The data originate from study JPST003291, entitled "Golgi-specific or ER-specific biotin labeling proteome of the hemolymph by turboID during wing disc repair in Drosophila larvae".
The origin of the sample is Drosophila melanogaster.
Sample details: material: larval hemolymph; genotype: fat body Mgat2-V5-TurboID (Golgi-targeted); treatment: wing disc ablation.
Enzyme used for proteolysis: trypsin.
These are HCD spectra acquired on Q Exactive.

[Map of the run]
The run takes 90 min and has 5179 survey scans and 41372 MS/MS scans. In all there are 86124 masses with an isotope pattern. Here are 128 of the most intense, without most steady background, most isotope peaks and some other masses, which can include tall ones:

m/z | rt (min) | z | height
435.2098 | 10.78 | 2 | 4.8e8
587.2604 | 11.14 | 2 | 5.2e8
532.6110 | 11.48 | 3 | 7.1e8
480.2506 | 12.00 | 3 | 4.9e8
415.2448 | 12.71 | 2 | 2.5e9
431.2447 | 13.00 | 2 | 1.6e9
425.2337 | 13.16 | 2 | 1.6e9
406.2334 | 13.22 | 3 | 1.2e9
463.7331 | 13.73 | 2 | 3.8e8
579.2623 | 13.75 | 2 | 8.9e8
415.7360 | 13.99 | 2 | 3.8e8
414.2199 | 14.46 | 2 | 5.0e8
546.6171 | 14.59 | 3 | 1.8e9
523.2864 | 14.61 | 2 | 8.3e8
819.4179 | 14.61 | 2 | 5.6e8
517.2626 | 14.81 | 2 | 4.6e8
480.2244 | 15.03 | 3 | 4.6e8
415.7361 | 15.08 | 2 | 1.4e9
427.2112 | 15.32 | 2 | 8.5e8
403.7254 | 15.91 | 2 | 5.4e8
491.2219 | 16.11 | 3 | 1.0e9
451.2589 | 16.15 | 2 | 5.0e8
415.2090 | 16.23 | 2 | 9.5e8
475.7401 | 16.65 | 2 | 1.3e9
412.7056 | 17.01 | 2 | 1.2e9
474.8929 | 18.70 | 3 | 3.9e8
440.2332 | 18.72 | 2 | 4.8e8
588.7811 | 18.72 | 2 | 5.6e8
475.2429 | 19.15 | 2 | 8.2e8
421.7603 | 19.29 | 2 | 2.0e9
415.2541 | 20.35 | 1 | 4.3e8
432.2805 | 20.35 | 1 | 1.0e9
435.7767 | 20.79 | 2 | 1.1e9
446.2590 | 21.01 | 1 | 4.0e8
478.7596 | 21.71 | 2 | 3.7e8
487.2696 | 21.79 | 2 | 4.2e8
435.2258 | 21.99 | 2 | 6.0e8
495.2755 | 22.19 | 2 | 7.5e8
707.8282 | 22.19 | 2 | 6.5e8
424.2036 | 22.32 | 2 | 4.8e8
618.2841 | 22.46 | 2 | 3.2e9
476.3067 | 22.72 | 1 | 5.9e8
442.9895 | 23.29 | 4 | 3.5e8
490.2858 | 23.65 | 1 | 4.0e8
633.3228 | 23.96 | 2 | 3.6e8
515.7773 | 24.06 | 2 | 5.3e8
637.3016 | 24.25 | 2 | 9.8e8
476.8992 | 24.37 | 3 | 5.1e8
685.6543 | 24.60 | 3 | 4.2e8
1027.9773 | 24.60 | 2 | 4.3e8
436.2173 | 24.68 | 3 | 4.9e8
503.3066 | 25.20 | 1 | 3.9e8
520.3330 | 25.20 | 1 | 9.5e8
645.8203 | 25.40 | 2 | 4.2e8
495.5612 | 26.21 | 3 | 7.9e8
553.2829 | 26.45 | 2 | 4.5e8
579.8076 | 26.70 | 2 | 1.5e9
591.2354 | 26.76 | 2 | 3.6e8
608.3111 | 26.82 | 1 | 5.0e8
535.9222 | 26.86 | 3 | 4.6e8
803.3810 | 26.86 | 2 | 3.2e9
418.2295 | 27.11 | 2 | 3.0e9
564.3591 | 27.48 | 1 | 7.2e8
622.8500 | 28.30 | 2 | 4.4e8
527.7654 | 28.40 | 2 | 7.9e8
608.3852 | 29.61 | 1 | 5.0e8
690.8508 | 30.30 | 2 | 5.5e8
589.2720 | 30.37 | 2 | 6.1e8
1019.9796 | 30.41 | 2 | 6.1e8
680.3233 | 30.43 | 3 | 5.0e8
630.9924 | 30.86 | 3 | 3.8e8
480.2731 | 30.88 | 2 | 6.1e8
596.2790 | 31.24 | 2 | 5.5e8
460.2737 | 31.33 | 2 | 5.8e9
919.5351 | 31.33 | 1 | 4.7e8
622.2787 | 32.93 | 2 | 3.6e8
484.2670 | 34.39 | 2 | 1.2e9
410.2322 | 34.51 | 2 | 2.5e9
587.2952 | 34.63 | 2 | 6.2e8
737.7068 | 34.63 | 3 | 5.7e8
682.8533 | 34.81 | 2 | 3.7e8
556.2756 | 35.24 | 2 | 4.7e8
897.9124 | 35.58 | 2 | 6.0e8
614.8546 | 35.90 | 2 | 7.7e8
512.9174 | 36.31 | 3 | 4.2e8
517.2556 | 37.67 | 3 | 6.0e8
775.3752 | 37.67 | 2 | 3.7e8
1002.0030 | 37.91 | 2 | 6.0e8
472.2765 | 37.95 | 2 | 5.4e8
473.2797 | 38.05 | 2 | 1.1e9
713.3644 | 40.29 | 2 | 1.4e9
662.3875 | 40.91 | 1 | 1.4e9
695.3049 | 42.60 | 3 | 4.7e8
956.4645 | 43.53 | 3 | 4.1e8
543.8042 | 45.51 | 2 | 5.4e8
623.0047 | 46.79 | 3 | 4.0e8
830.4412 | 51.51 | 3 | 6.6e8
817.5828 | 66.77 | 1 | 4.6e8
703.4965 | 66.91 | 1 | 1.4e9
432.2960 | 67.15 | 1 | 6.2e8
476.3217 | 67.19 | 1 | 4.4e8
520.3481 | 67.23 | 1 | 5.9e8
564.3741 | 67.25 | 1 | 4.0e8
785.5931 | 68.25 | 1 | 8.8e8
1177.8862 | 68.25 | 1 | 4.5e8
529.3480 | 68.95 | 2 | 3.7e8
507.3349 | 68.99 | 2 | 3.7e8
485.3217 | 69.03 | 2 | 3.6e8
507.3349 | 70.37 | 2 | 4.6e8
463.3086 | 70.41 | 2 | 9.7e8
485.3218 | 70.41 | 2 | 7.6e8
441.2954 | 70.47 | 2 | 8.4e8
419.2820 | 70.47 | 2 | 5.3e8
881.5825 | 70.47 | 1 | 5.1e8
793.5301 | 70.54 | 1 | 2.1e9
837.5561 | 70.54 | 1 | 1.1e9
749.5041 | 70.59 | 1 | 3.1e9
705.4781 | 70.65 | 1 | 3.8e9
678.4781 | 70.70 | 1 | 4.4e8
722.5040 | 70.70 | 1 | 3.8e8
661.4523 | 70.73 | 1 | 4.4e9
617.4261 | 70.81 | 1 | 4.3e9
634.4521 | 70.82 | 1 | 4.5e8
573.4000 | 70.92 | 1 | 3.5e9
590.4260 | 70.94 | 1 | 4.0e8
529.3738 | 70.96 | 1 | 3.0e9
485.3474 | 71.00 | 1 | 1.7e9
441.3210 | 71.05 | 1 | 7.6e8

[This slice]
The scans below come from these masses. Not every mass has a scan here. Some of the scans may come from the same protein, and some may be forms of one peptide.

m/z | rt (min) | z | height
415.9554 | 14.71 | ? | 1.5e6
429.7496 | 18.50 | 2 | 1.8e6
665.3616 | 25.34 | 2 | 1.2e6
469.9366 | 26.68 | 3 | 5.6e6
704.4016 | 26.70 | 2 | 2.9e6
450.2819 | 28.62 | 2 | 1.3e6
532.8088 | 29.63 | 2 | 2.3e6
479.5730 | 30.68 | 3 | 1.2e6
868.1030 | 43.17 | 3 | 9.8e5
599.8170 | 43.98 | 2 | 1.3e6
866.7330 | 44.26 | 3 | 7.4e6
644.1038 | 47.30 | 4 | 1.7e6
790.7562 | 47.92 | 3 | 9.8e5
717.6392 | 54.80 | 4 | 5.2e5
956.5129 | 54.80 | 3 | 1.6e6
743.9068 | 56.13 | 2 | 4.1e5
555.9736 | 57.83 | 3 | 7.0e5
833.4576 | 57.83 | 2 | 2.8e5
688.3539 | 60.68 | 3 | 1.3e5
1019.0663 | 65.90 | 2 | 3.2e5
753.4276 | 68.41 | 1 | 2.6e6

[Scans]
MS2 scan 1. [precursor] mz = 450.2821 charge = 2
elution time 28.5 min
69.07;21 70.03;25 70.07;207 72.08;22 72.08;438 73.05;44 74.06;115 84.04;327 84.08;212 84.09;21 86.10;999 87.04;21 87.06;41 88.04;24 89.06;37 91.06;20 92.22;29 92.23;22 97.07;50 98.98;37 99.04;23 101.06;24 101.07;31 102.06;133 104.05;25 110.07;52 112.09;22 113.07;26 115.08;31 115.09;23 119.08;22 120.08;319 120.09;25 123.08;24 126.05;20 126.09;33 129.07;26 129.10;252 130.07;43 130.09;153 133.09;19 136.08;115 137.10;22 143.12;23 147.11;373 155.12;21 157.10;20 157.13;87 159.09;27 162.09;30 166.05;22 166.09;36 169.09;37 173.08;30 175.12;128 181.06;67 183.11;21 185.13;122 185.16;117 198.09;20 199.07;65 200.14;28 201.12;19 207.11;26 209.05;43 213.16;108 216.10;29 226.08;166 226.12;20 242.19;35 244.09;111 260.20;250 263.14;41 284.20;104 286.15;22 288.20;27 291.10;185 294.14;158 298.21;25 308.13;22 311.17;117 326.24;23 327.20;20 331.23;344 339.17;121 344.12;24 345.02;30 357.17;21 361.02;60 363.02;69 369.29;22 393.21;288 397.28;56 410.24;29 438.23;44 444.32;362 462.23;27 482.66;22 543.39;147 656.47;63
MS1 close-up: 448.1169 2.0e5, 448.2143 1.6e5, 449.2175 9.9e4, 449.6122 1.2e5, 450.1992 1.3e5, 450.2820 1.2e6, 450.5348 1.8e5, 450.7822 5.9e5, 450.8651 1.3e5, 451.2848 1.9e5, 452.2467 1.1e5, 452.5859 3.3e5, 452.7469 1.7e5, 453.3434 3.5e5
Matched peaks: 86.10 immonium L/I; 72.08 immonium V; 147.11 y1; 444.32 y4; 331.23 y3; 84.04 immonium E-H2O; 129.10 y1-H2O; 260.20 y2; 84.08 immonium K-NH3; 226.08 b2-H2O; 130.09 y1-NH3; 543.39 y5; 102.06 a1; 185.13 internal IA; 339.17 b3-H2O; 185.16 internal LV-CO; 244.09 b2; 213.16 internal LV; 284.20 internal VIA; 157.13 internal IA-CO; 656.47 y6; 397.28 internal LVIA; 438.23 b4-H2O; 87.06 immonium N; 242.19 y2-H2O; 216.10 a2; 298.21 internal IAL; 326.24 internal LVI; 357.17 b3; 327.20 internal NLV
Call: ENLVIALK
Estimated probability: 0.99
Protein: Acetyl-CoA carboxylase, isoform A (Acc, A1Z784)

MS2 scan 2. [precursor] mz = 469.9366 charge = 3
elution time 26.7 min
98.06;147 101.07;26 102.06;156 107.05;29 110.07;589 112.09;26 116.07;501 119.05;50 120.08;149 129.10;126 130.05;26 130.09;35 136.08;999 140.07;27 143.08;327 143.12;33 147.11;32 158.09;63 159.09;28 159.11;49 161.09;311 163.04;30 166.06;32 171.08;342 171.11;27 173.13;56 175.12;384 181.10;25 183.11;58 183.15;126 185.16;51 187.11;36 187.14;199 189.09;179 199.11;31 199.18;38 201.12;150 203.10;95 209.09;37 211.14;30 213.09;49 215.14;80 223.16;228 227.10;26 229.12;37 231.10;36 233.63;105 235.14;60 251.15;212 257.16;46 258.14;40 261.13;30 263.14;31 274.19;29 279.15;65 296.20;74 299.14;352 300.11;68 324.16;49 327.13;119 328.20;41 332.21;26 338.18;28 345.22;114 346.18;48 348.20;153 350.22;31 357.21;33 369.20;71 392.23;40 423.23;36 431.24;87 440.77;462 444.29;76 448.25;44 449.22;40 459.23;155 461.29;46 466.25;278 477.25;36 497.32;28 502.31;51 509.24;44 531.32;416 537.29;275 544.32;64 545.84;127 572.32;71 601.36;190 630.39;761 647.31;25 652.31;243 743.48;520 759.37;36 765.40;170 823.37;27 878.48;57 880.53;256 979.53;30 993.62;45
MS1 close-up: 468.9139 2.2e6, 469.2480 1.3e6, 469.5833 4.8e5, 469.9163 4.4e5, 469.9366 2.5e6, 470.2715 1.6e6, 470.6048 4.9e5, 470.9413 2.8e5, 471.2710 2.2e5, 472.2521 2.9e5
Matched peaks: 630.39 y6; 110.07 immonium H; 743.48 y7; 440.77 y8++; 531.32 y5; 175.12 y1; 171.08 b2-H2O; 161.09 a2; 880.53 y8; 601.36 y11-H2O++; 189.09 b2; 102.06 immonium E; 348.20 internal PIH; 545.84 y10++; 345.22 y3; 444.29 y4; 158.09 y1-NH3; 324.16 b6-H2O++; 257.16 y2-NH3; 461.29 internal PIHI; 993.62 y9; 328.20 y3-NH3; 258.14 internal SVA; 477.25 internal EPIH; 357.21 internal VSVA; 350.22 internal HIV; 274.19 y2; 497.32 y9++; 112.09 immonium R-NH3; 647.31 b6-H2O
Call: STEPIHIVSVAVR
Estimated probability: 0.99
Protein: Acetyl-CoA carboxylase, isoform A (Acc, A1Z784)

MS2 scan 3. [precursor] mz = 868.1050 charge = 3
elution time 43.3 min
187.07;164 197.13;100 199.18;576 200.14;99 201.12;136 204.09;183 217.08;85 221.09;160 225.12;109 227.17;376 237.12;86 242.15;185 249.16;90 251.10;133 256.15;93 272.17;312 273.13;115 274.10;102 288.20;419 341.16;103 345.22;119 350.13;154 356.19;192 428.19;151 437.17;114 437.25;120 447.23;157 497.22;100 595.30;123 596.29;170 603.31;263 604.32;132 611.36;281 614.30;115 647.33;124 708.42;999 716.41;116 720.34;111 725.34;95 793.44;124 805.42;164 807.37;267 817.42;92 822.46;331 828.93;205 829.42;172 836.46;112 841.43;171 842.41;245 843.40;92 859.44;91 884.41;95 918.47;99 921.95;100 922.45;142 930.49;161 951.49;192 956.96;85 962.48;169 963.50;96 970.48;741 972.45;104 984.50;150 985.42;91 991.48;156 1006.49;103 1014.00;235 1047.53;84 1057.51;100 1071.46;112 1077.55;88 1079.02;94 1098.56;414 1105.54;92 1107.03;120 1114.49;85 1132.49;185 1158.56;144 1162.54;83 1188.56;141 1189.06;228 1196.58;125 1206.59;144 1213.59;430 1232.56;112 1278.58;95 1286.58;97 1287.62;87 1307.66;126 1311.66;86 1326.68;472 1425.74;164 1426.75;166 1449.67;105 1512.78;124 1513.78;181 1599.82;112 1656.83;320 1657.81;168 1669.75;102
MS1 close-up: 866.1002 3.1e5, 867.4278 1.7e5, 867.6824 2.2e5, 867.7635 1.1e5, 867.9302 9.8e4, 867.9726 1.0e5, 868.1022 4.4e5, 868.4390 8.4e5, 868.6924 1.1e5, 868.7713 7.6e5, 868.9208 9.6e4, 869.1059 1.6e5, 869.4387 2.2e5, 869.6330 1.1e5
Matched peaks: 708.42 y6; 970.48 y17++; 199.18 a2; 1326.68 y11; 1213.59 y10; 1098.56 y9; 227.17 b2; 822.46 y7; 1656.83 y15; 272.17 y2; 611.36 y5; 1014.00 y18++; 1189.06 y21++ isotope; 828.93 y15++; 951.49 y8; 1513.78 y13 isotope; 1426.75 y12 isotope; 187.07 internal GE; 1425.74 y12; 805.42 y7-NH3; 221.09 internal YG; 350.13 internal YGE; 428.19 internal SPWG; 922.45 y16++ isotope; 1188.56 y21++; 1196.58 y10-NH3; 1512.78 y13; 437.25 internal PPNK; 1107.03 y20++; 614.30 internal PWGSSV; 437.17 internal YGES; 1599.82 y14; 341.16 internal PWG; 274.10 internal GES; 921.95 y16++; 217.08 internal ES
Call: LLYGESPWGSSVIDFENPPNKPR
Estimated probability: 0.99
Protein: Acetyl-CoA carboxylase, isoform A (Acc, A1Z784)

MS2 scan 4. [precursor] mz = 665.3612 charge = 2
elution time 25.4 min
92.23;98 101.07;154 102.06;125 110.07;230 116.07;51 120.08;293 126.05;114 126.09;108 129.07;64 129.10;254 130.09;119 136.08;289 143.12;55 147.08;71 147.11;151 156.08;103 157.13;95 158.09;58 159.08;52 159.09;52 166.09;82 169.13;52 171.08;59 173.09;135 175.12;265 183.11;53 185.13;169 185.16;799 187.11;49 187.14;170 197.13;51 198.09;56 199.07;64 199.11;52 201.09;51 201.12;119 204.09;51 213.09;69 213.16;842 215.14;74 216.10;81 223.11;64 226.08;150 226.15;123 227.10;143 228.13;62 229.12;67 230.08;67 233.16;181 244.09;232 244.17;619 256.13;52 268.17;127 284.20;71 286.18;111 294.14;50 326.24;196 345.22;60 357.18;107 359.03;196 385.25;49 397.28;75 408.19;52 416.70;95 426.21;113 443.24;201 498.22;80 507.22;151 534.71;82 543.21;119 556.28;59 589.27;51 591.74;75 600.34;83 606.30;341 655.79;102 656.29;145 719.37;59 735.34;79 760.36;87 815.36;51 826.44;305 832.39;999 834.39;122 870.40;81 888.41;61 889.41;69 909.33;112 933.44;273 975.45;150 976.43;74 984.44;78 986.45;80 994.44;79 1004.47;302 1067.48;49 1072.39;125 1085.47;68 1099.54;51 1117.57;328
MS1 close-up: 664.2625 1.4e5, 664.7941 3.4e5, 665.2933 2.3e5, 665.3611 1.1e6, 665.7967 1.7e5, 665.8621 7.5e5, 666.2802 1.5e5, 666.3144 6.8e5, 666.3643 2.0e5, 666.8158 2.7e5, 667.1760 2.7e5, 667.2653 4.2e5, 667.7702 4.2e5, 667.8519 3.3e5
Matched peaks: 832.39 y7; 213.16 b2; 185.16 a2; 606.30 y5; 1117.57 y10; 1004.47 y9; 136.08 immonium Y; 933.44 y8; 175.12 y1; 443.24 y4; 326.24 b3; 268.17 internal LAT-H2O; 102.06 immonium E; 426.21 y4-NH3; 286.18 internal LAT; 416.70 y7++; 735.34 y6; 397.28 b4; 284.20 internal VLA; 158.09 y1-NH3; 408.19 y7-NH3++; 815.36 y7-NH3; 589.27 y5-NH3; 385.25 internal VLAT
Call: IVLATPEYPNGR
Estimated probability: 0.99
Protein: Acetyl-CoA carboxylase, isoform A (Acc, A1Z784)

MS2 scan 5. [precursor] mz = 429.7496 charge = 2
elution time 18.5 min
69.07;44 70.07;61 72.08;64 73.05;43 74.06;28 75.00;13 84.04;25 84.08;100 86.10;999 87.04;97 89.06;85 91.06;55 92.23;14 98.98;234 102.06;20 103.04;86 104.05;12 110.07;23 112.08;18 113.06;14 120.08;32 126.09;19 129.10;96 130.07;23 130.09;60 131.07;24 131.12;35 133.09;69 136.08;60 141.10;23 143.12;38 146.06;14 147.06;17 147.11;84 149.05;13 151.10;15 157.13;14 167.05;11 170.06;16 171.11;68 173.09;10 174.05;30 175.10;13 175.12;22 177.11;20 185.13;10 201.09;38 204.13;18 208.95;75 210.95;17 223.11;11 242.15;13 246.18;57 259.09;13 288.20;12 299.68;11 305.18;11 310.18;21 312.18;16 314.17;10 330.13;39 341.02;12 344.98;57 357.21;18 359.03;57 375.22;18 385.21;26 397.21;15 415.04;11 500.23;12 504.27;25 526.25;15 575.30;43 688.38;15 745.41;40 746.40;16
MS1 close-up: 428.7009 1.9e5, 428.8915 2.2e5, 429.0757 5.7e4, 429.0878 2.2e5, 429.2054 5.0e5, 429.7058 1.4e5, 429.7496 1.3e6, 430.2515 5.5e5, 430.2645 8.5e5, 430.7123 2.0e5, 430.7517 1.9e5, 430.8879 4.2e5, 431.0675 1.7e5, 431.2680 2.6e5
Matched peaks: 86.10 immonium L/I; 84.08 immonium K-NH3; 129.10 y1-H2O; 147.11 y1; 171.11 b2; 72.08 immonium V; 130.09 y1-NH3; 246.18 y2; 575.30 y5; 745.41 y7; 330.13 internal AEE; 201.09 internal AE; 143.12 a2; 504.27 y4; 84.04 immonium E-H2O; 102.06 immonium E; 375.22 y3; 357.21 y3-H2O; 688.38 y6; 157.13 internal LA-CO; 242.15 internal GLA; 259.09 internal EE; 314.17 internal LAE; 173.09 internal AE-CO; 185.13 internal LA
Call: IGLAEEVK
Estimated probability: 0.98
Protein: Acetyl-CoA carboxylase, isoform A (Acc, A1Z784)

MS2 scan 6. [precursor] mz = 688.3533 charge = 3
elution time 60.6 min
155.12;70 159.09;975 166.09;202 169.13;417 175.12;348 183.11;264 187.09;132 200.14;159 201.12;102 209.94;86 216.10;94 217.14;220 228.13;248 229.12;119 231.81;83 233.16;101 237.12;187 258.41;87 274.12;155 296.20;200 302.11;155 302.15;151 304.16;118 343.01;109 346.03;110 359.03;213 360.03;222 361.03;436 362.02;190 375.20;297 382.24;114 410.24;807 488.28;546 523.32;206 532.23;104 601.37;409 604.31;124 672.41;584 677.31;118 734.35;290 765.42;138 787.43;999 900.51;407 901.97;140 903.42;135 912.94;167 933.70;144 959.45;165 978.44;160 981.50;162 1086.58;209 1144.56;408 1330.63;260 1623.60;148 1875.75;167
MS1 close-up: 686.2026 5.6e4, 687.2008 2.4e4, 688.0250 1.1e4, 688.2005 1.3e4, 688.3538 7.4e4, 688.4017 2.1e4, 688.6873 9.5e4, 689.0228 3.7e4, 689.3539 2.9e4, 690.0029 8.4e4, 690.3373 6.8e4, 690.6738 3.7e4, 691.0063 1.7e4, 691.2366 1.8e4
Matched peaks: 787.43 y7; 159.09 immonium W; 672.41 y6; 488.28 y4; 601.37 y5; 900.51 y8; 175.12 y1; 375.20 y3; 1086.58 y9; 959.45 b9-H2O; 304.16 y2; 233.16 a2
Call: FLDNSIDTAWLDALIAER
Estimated probability: 0.99
Protein: Acetyl-CoA carboxylase, isoform A (Acc, A1Z784)

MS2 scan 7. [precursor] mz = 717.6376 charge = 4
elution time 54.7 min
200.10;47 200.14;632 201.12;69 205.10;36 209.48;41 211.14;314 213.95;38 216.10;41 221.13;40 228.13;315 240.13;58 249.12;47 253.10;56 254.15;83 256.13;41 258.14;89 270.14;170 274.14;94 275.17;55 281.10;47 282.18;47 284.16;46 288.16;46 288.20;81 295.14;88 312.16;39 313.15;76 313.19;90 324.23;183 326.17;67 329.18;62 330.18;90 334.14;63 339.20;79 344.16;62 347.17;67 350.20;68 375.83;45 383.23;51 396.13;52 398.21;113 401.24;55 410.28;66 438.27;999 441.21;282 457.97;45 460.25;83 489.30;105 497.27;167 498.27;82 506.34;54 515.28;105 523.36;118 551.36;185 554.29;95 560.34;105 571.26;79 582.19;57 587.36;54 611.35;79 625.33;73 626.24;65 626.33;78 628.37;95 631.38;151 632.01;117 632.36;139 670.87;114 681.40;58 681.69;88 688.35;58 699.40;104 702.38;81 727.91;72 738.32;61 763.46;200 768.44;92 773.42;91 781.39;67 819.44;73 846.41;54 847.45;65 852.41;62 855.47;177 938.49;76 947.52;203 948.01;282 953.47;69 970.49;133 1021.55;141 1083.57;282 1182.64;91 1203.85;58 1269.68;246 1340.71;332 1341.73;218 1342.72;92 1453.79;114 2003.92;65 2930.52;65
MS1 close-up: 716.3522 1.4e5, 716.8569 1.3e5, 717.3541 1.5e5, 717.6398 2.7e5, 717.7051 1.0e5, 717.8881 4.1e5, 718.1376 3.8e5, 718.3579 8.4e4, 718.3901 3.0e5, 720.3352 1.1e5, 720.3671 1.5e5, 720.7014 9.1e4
Matched peaks: 200.14 a2; 1340.71 y13; 228.13 b2; 1083.57 y10; 1269.68 y12; 947.52 y18++; 855.47 y8; 270.14 internal TSV-H2O; 497.27 b5-H2O; 631.38 y6; 970.49 y9; 632.01 y18+++; 1453.79 y14; 670.87 y13++; 398.21 b4-H2O; 489.30 y4; 560.34 y5; 515.28 b5; 699.40 b7; 554.29 internal PSQQI; 628.37 b6; 768.44 y7; 1182.64 y11; 313.19 internal LAQ; 258.14 y2-NH3; 295.14 internal PSQ-H2O; 460.25 internal LAQF; 611.35 b6-NH3; 626.33 y12-H2O++; 938.49 y18-H2O++; 313.15 internal PSQ; 625.33 internal PSQQIA; 953.47 y9-NH3; 347.17 internal AQF; 329.18 b3; 344.16 internal SQQ; 681.40 b7-H2O; 401.24 internal ITSV; 275.17 y2; 288.16 internal TSV; 312.16 b3-NH3
Call: NITSVLAQFPSQQIASVIDSHAATLQK
Estimated probability: 0.99
Protein: Acetyl-CoA carboxylase, isoform A (Acc, A1Z784)

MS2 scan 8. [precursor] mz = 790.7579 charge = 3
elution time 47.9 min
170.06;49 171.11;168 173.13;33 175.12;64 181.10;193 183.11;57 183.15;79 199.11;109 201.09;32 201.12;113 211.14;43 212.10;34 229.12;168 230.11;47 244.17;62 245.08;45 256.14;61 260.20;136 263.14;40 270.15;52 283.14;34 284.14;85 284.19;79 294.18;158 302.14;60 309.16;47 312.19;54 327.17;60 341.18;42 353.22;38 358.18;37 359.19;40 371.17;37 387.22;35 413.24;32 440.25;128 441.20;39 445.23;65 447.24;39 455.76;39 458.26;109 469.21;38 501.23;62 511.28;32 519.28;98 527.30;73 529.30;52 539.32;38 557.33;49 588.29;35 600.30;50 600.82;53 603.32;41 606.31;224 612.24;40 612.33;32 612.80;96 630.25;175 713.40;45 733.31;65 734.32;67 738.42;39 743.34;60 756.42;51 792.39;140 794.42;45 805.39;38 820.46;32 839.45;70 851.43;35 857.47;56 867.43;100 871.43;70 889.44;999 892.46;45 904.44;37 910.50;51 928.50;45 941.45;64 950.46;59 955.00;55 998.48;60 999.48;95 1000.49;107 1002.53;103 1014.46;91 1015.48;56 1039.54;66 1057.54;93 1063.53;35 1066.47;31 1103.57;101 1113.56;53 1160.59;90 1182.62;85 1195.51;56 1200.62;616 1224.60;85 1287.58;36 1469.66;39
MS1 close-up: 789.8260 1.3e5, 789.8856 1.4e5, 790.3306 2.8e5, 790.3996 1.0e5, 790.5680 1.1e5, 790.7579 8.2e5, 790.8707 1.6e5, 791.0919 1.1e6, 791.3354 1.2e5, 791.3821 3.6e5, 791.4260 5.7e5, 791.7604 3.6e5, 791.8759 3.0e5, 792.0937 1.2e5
Matched peaks: 889.44 y8; 1200.62 y11; 606.31 y6; 181.10 internal PT-H2O; 630.25 internal PWSGSD; 229.12 internal DL; 171.11 b2; 294.18 internal IPT-H2O; 792.39 y7; 260.20 y2; 440.25 b5-H2O; 201.12 internal SI; 199.11 internal PT; 458.26 b5; 1002.53 y9; 1103.57 y10; 519.28 y5; 1057.54 b11; 1182.62 y11-H2O; 183.15 internal IP-CO; 284.19 internal IVA; 871.43 y8-H2O; 839.45 b9-H2O; 1039.54 b11-H2O; 445.23 y8++; 302.14 internal TAE; 327.17 b4-H2O; 183.11 internal SI-H2O; 857.47 b9; 312.19 internal IPT; 600.82 y11++; 756.42 b8; 910.50 b10-H2O; 557.33 b6; 230.11 internal QT; 928.50 b10; 211.14 internal IP; 359.19 internal ASSI; 539.32 b6-H2O; 371.17 internal PWS; 588.29 y6-H2O; 387.22 internal SSIV; 212.10 internal QT-H2O; 173.13 internal SI-CO; 201.09 internal AE
Call: VASSIVAQTAEIPTLPWSGSDLK
Estimated probability: 0.99
Protein: Acetyl-CoA carboxylase, isoform A (Acc, A1Z784)

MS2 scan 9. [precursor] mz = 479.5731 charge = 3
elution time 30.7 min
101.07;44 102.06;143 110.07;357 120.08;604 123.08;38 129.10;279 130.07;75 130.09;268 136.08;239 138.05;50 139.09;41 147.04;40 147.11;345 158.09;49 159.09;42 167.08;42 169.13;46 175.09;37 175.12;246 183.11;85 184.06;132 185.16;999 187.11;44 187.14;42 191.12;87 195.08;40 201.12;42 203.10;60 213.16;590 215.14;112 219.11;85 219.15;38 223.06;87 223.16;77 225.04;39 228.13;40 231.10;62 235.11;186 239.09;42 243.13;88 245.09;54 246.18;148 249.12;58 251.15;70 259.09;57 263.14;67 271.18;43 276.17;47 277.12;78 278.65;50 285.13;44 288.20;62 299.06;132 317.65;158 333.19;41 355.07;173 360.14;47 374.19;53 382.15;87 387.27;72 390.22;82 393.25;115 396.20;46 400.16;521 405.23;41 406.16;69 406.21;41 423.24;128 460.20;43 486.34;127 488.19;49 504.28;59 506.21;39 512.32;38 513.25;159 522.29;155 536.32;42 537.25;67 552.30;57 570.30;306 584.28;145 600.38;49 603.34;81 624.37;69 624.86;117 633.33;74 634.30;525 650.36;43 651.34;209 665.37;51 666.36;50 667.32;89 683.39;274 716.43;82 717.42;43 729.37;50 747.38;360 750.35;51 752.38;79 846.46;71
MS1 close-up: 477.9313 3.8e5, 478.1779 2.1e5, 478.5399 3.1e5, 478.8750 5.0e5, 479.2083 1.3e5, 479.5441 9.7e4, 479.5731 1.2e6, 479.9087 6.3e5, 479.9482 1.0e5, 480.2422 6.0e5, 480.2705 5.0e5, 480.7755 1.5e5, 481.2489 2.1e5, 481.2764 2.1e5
Matched peaks: 120.08 immonium F; 634.30 y5-NH3; 400.16 b3; 110.07 immonium H; 147.11 y1; 129.10 y1-H2O; 130.09 y1-NH3; 651.34 y5; 235.11 a2; 513.25 b4; 317.65 y5-NH3++; 522.29 y4; 246.18 y2; 584.28 b5; 102.06 immonium E; 423.24 internal HIAT; 393.25 y3; 667.32 b6-H2O; 382.15 b3-H2O; 752.38 y6; 633.33 y5-H2O; 406.16 internal EEF; 504.28 y4-H2O; 245.09 b2-H2O
Call: DFHIATTEEFVK
Estimated probability: 0.99
Protein: Acetyl-CoA carboxylase, isoform A (Acc, A1Z784)
Likely also present: LVLPM(ox)GWK/2 at m/z 480.27, with 213.16 b2; 333.19 y2; 390.22 y3; 537.25 y4; 747.38 y6; 846.46 y7

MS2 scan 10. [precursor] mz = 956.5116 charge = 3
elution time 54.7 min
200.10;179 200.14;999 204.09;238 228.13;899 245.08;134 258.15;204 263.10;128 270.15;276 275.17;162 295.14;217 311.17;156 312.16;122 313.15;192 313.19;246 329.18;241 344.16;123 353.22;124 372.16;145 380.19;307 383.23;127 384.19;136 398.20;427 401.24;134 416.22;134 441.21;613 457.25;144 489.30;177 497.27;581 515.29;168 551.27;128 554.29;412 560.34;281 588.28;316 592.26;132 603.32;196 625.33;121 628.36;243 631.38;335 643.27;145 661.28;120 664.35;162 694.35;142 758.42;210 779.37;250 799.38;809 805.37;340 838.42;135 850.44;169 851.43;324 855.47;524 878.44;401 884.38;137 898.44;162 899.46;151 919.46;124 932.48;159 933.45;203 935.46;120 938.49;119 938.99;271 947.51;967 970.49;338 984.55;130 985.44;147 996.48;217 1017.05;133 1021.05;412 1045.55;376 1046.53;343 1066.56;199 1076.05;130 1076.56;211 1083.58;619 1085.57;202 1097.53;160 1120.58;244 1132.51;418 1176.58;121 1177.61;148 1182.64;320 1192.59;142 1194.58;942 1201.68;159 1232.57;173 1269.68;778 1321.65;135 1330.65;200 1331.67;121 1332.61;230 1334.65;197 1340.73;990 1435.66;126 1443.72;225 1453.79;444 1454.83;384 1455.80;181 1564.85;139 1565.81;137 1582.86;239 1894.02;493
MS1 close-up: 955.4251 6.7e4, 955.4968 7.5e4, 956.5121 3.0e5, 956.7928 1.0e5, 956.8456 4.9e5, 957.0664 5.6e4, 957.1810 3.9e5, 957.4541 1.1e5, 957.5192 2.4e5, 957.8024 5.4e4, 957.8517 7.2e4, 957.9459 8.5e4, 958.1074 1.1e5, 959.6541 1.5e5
The same neutral mass as scan 7, at another charge and at about the same time. Recurring here: scan 7's y8, y9, y10, y11, y12, y13, y14 and y18++.
Matched peaks: 200.14 a2; 1340.73 y13; 947.51 y18++; 228.13 b2; 1269.68 y12; 1083.58 y10; 441.21 internal PSQQ; 497.27 b5-H2O; 855.47 y8; 1894.02 y18; 1453.79 y14; 398.20 b4-H2O; 1021.05 y19++; 554.29 internal PSQQI; 970.49 y9; 631.38 y6; 1182.64 y11; 560.34 y5; 938.99 y18-NH3++; 313.19 internal LAQ; 1120.58 y21++; 628.36 b6; 329.18 b3; 295.14 internal PSQ-H2O; 1076.56 y20-NH3++; 258.15 y2-NH3; 1066.56 y10-NH3; 313.15 internal PSQ; 200.10 internal AQ; 489.30 y4; 515.29 b5; 275.17 y2; 311.17 b3-H2O; 1564.85 y15-NH3; 401.24 internal ITSV; 416.22 b4; 1076.05 y20-H2O++; 344.16 internal SQQ; 312.16 b3-NH3; 625.33 internal PSQQIA; 938.49 y18-H2O++
Call: NITSVLAQFPSQQIASVIDSHAATLQK
Estimated probability: 0.99
Protein: Acetyl-CoA carboxylase, isoform A (Acc, A1Z784)

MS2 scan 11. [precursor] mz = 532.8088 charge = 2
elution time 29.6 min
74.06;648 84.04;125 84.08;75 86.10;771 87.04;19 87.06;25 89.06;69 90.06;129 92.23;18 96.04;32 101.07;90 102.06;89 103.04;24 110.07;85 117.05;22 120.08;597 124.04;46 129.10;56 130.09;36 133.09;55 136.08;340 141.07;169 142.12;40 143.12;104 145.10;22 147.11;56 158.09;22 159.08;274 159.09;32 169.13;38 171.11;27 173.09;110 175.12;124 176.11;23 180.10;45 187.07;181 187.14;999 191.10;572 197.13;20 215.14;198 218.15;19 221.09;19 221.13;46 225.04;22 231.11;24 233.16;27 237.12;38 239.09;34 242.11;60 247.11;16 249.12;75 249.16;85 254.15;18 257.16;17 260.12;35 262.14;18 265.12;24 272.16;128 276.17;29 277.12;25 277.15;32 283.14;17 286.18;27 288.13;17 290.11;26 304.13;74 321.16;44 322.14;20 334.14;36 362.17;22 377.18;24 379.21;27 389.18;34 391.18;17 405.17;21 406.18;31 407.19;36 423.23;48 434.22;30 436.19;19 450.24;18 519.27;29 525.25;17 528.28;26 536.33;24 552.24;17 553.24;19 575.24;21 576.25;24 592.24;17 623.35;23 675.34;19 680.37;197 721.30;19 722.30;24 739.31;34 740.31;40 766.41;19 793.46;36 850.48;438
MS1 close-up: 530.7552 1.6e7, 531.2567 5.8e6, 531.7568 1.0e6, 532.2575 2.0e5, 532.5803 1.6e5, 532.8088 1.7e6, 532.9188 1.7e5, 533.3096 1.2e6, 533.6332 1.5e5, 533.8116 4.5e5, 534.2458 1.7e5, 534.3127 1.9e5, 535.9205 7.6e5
Matched peaks: 187.14 a2; 86.10 immonium L/I; 74.06 a1; 850.48 y8; 136.08 immonium Y; 215.14 b2; 680.37 y6; 272.16 b3; 175.12 y1; 143.12 internal IG-CO; 793.46 y7; 171.11 internal IG; 623.35 y5; 158.09 y1-NH3; 197.13 b2-H2O; 254.15 b3-H2O; 257.16 y2-NH3
Call: TIGIGSYVVR
Estimated probability: 0.99
Protein: Acetyl-CoA carboxylase, isoform A (Acc, A1Z784)

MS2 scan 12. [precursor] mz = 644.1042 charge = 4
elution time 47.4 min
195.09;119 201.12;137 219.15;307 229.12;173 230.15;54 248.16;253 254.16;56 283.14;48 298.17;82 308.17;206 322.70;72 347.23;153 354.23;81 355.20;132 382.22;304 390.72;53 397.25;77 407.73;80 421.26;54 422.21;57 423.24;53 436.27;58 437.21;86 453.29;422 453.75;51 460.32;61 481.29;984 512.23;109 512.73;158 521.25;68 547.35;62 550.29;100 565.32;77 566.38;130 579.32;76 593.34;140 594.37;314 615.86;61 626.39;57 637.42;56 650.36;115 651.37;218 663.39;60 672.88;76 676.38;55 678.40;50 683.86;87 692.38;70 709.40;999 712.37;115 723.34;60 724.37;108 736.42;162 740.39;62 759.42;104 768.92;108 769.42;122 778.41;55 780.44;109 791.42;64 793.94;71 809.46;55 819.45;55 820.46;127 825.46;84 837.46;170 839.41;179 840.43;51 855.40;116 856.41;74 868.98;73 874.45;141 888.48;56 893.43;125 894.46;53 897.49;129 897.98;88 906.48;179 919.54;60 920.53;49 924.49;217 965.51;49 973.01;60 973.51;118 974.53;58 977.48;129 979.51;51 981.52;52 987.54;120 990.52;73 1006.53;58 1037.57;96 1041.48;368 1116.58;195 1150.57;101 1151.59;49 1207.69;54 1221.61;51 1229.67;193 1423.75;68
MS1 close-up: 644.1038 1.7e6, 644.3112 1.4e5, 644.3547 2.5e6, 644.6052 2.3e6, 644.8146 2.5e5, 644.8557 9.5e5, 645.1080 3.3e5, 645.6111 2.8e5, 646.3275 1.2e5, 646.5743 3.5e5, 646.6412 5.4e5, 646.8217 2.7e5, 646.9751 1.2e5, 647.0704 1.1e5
Matched peaks: 709.40 b7; 481.29 b5; 453.29 a5; 594.37 b6; 382.22 b4; 248.16 y2; 924.49 b10; 308.17 internal LGH; 1116.58 y10; 1229.67 y11; 906.48 b10-H2O; 229.12 internal LD; 837.46 b9; 347.23 y3; 874.45 y8; 201.12 internal SL; 355.20 b7++; 566.38 a6; 897.49 y17++; 769.42 y14++ isotope; 987.54 y9; 195.09 internal GH; 712.37 y13++; 780.44 b8; 768.92 y14++; 759.42 y7; 1037.57 b11; 683.86 y12++; 437.21 internal GHLE; 825.46 y15++; 354.23 a4; 397.25 internal PSLV; 672.88 b14++; 990.52 y19++; 868.98 y16++; 322.70 y6++; 793.94 b16++; 692.38 b7-NH3; 1423.75 y13; 547.35 y5; 460.32 y4; 626.39 y6-H2O; 888.48 y17-H2O++; 254.16 b2; 819.45 b9-H2O; 809.46 a9; 421.26 internal LLGH; 230.15 y2-H2O; 1207.69 b13; 390.72 b8++; 981.52 y19-H2O++; 453.75 b10-H2O++; 965.51 b19++
Call: RPGAVLDAGSLLGHLELDDPSLVTK
Estimated probability: 0.99
Protein: Acetyl-CoA carboxylase, isoform A (Acc, A1Z784)

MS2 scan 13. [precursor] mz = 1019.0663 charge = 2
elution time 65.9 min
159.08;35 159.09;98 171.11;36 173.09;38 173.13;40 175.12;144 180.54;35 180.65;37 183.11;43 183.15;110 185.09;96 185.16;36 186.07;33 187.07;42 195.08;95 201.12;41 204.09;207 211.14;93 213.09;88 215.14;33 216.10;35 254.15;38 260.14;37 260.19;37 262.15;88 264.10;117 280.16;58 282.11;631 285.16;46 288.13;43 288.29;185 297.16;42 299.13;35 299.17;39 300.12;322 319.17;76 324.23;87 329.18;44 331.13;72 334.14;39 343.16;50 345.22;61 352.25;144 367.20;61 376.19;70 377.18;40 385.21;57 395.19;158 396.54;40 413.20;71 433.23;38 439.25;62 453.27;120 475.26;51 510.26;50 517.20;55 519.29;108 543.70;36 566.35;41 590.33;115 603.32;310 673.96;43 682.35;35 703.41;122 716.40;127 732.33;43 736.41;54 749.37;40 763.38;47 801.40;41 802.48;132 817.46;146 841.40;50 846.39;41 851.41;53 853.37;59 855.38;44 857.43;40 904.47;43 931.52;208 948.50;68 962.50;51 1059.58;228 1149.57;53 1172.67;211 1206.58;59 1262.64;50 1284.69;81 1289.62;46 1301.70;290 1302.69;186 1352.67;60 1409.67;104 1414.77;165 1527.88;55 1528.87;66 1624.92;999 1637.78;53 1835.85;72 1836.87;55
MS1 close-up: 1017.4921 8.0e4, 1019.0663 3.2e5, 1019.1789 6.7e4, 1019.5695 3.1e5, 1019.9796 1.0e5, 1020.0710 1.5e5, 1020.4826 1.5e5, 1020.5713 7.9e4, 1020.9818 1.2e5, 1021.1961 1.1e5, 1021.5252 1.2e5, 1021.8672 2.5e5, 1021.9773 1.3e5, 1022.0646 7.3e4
Matched peaks: 1624.92 y15; 282.11 b3-H2O; 300.12 b3; 1301.70 y12; 1059.58 y10; 1172.67 y11; 931.52 y9; 1414.77 y13; 395.19 b4-H2O; 175.12 y1; 802.48 y8; 703.41 y7; 453.27 internal PLLE; 590.33 y6; 183.15 internal LP-CO; 519.29 y5; 185.09 a2; 195.08 b2-H2O; 211.14 internal LP; 213.09 b2; 324.23 internal LPL; 1284.69 y12-NH3; 319.17 y3; 413.20 b4; 1528.87 y14 isotope; 385.21 a4; 1527.88 y14; 736.41 b7; 510.26 b5; 183.11 internal SL-H2O; 201.12 internal SL; 566.35 internal PLLEL; 173.13 internal SL-CO; 159.08 internal AS
Call: DPSLPLLELQEVIASISGR
Estimated probability: 0.99
Protein: Acetyl-CoA carboxylase, isoform A (Acc, A1Z784)

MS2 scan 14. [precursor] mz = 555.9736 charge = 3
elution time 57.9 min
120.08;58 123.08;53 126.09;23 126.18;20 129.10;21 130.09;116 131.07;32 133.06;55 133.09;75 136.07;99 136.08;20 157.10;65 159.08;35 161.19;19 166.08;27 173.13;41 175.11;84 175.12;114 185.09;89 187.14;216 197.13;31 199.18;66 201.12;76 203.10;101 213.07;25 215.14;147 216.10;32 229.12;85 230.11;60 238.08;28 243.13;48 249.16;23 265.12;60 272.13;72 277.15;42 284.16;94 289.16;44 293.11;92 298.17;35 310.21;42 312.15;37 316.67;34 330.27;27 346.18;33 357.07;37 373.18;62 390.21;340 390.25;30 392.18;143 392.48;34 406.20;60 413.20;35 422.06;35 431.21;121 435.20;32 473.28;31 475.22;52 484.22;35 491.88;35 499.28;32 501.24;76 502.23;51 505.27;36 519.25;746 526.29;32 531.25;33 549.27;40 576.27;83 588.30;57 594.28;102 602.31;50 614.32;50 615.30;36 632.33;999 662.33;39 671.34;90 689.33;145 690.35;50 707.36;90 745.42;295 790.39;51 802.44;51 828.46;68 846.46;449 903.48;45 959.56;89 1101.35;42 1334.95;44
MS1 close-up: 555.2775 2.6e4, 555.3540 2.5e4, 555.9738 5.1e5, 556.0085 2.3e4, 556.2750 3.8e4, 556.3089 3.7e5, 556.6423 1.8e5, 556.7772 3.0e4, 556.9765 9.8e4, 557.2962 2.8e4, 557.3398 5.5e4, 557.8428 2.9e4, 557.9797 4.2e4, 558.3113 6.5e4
Matched peaks: 632.33 y5; 519.25 y4; 846.46 y7; 390.21 y3; 745.42 y6; 187.14 internal IT-CO; 215.14 internal IT; 392.18 internal VEY; 431.21 b4; 175.12 y1; 594.28 b5; 203.10 b2; 136.07 immonium Y; 284.16 b3-H2O; 293.11 internal EY; 707.36 b6; 185.09 b2-H2O; 959.56 y8; 229.12 internal VE; 175.11 a2; 576.27 b5-H2O; 501.24 y4-H2O; 201.12 internal TV; 272.13 y2-NH3; 828.46 y7-H2O; 373.18 y3-NH3; 406.20 internal EYL; 265.12 internal EY-CO; 502.23 y4-NH3; 802.44 b7-H2O; 614.32 y5-H2O; 243.13 internal LE; 903.48 b8-H2O; 289.16 y2; 277.15 internal YL; 173.13 internal TV-CO; 505.27 internal VEYL; 615.30 y5-NH3; 413.20 b4-H2O; 316.67 y5++; 216.10 internal TN; 197.13 internal IT-H2O; 249.16 internal YL-CO
Call: TTVEYLITLLETNR
Estimated probability: 0.99
Protein: Acetyl-CoA carboxylase, isoform A (Acc, A1Z784)

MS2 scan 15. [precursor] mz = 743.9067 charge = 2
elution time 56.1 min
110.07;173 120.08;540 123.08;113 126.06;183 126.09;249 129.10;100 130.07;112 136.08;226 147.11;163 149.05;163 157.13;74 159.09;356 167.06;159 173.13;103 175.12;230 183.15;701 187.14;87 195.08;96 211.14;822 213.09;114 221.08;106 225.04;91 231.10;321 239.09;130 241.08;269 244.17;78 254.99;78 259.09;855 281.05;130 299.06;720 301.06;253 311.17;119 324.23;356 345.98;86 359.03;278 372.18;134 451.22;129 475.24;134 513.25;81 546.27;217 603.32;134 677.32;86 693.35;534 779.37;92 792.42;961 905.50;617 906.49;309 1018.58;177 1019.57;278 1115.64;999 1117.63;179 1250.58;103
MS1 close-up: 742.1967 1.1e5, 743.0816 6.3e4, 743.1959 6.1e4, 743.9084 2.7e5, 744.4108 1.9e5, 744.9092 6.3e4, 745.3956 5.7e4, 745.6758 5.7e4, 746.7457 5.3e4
Matched peaks: 1115.64 y9; 792.42 y6; 259.09 b2; 211.14 internal LP; 183.15 internal LP-CO; 905.50 y7; 120.08 immonium F; 693.35 y5; 324.23 internal LPL; 159.09 immonium W; 231.10 a2; 241.08 b2-H2O; 175.12 y1; 546.27 y4; 1018.58 y8; 475.24 y3; 372.18 b3; 451.22 b4-H2O
Call: EELPLIVFANWR
Estimated probability: 0.99
Protein: Acetyl-CoA carboxylase, isoform A (Acc, A1Z784)

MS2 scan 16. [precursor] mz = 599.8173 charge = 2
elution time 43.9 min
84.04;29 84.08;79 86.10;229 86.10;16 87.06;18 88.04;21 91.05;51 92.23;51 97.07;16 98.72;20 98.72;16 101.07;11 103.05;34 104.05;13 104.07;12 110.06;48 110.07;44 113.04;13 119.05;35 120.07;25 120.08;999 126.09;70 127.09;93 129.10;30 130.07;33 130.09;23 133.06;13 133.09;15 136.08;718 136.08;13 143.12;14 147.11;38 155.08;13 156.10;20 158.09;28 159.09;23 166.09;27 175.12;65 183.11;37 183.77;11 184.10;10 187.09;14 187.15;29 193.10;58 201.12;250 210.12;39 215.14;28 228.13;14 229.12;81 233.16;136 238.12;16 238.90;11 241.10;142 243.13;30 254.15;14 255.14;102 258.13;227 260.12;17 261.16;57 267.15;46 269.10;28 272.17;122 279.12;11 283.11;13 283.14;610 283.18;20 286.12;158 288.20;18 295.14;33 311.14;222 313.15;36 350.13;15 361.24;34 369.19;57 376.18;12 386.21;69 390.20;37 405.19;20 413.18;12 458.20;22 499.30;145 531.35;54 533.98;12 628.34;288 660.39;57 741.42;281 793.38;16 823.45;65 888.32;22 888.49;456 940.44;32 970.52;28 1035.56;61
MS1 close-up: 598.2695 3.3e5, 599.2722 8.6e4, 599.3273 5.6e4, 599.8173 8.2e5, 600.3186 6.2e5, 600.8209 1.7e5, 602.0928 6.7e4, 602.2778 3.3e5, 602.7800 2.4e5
Matched peaks: 120.08 immonium F; 136.08 immonium Y; 283.14 a2; 888.49 y7; 628.34 y5; 741.42 y6; 86.10 immonium L/I; 311.14 b2; 499.30 y4; 233.16 internal FL-CO; 272.17 y2; 255.14 y2-NH3; 386.21 y3; 175.12 y1; 1035.56 y8; 369.19 y3-NH3; 261.16 internal FL; 267.15 internal FF-CO; 390.20 internal FLE; 295.14 internal FF; 243.13 internal LE; 84.04 immonium E-H2O; 215.14 internal LE-CO; 158.09 y1-NH3; 458.20 b3; 87.06 immonium N; 228.13 internal LN
Call: YFFLELNPR
Estimated probability: 0.99
Protein: Acetyl-CoA carboxylase, isoform A (Acc, A1Z784)

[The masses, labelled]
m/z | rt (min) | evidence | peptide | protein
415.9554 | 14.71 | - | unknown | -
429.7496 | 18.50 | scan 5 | IGLAEEVK | Acc
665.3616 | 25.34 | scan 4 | IVLATPEYPNGR | Acc
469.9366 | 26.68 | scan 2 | STEPIHIVSVAVR | Acc
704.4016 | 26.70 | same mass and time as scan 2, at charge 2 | STEPIHIVSVAVR | Acc
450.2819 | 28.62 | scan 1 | ENLVIALK | Acc
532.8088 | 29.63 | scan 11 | TIGIGSYVVR | Acc
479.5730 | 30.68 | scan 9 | DFHIATTEEFVK | Acc
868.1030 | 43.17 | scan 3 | LLYGESPWGSSVIDFENPPNKPR | Acc
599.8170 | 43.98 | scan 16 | YFFLELNPR | Acc
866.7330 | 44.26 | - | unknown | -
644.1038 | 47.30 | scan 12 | RPGAVLDAGSLLGHLELDDPSLVTK | Acc
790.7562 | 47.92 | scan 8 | VASSIVAQTAEIPTLPWSGSDLK | Acc
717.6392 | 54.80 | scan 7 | NITSVLAQFPSQQIASVIDSHAATLQK | Acc
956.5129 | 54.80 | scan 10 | NITSVLAQFPSQQIASVIDSHAATLQK | Acc
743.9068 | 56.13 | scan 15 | EELPLIVFANWR | Acc
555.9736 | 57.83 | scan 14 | TTVEYLITLLETNR | Acc
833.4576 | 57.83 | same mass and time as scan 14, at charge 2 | TTVEYLITLLETNR | Acc
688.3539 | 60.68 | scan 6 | FLDNSIDTAWLDALIAER | Acc
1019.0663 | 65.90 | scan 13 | DPSLPLLELQEVIASISGR | Acc
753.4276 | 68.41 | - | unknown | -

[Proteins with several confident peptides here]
- Scans 1, 2, 3, 4, 5, 6, 7, 8, 9, 10, 11, 12, 13, 14, 15 and 16: 15 peptides of Acetyl-CoA carboxylase, isoform A (Acc, A1Z784). These scans cover residues 241-252, 386-408, 570-578, 615-637, 709-716, 726-757, 941-965, 1027-1045, 1064-1090, 1427-1439, 1795-1806, 1855-1862, 1955-1964 and 2167-2178 of its 2482 residues.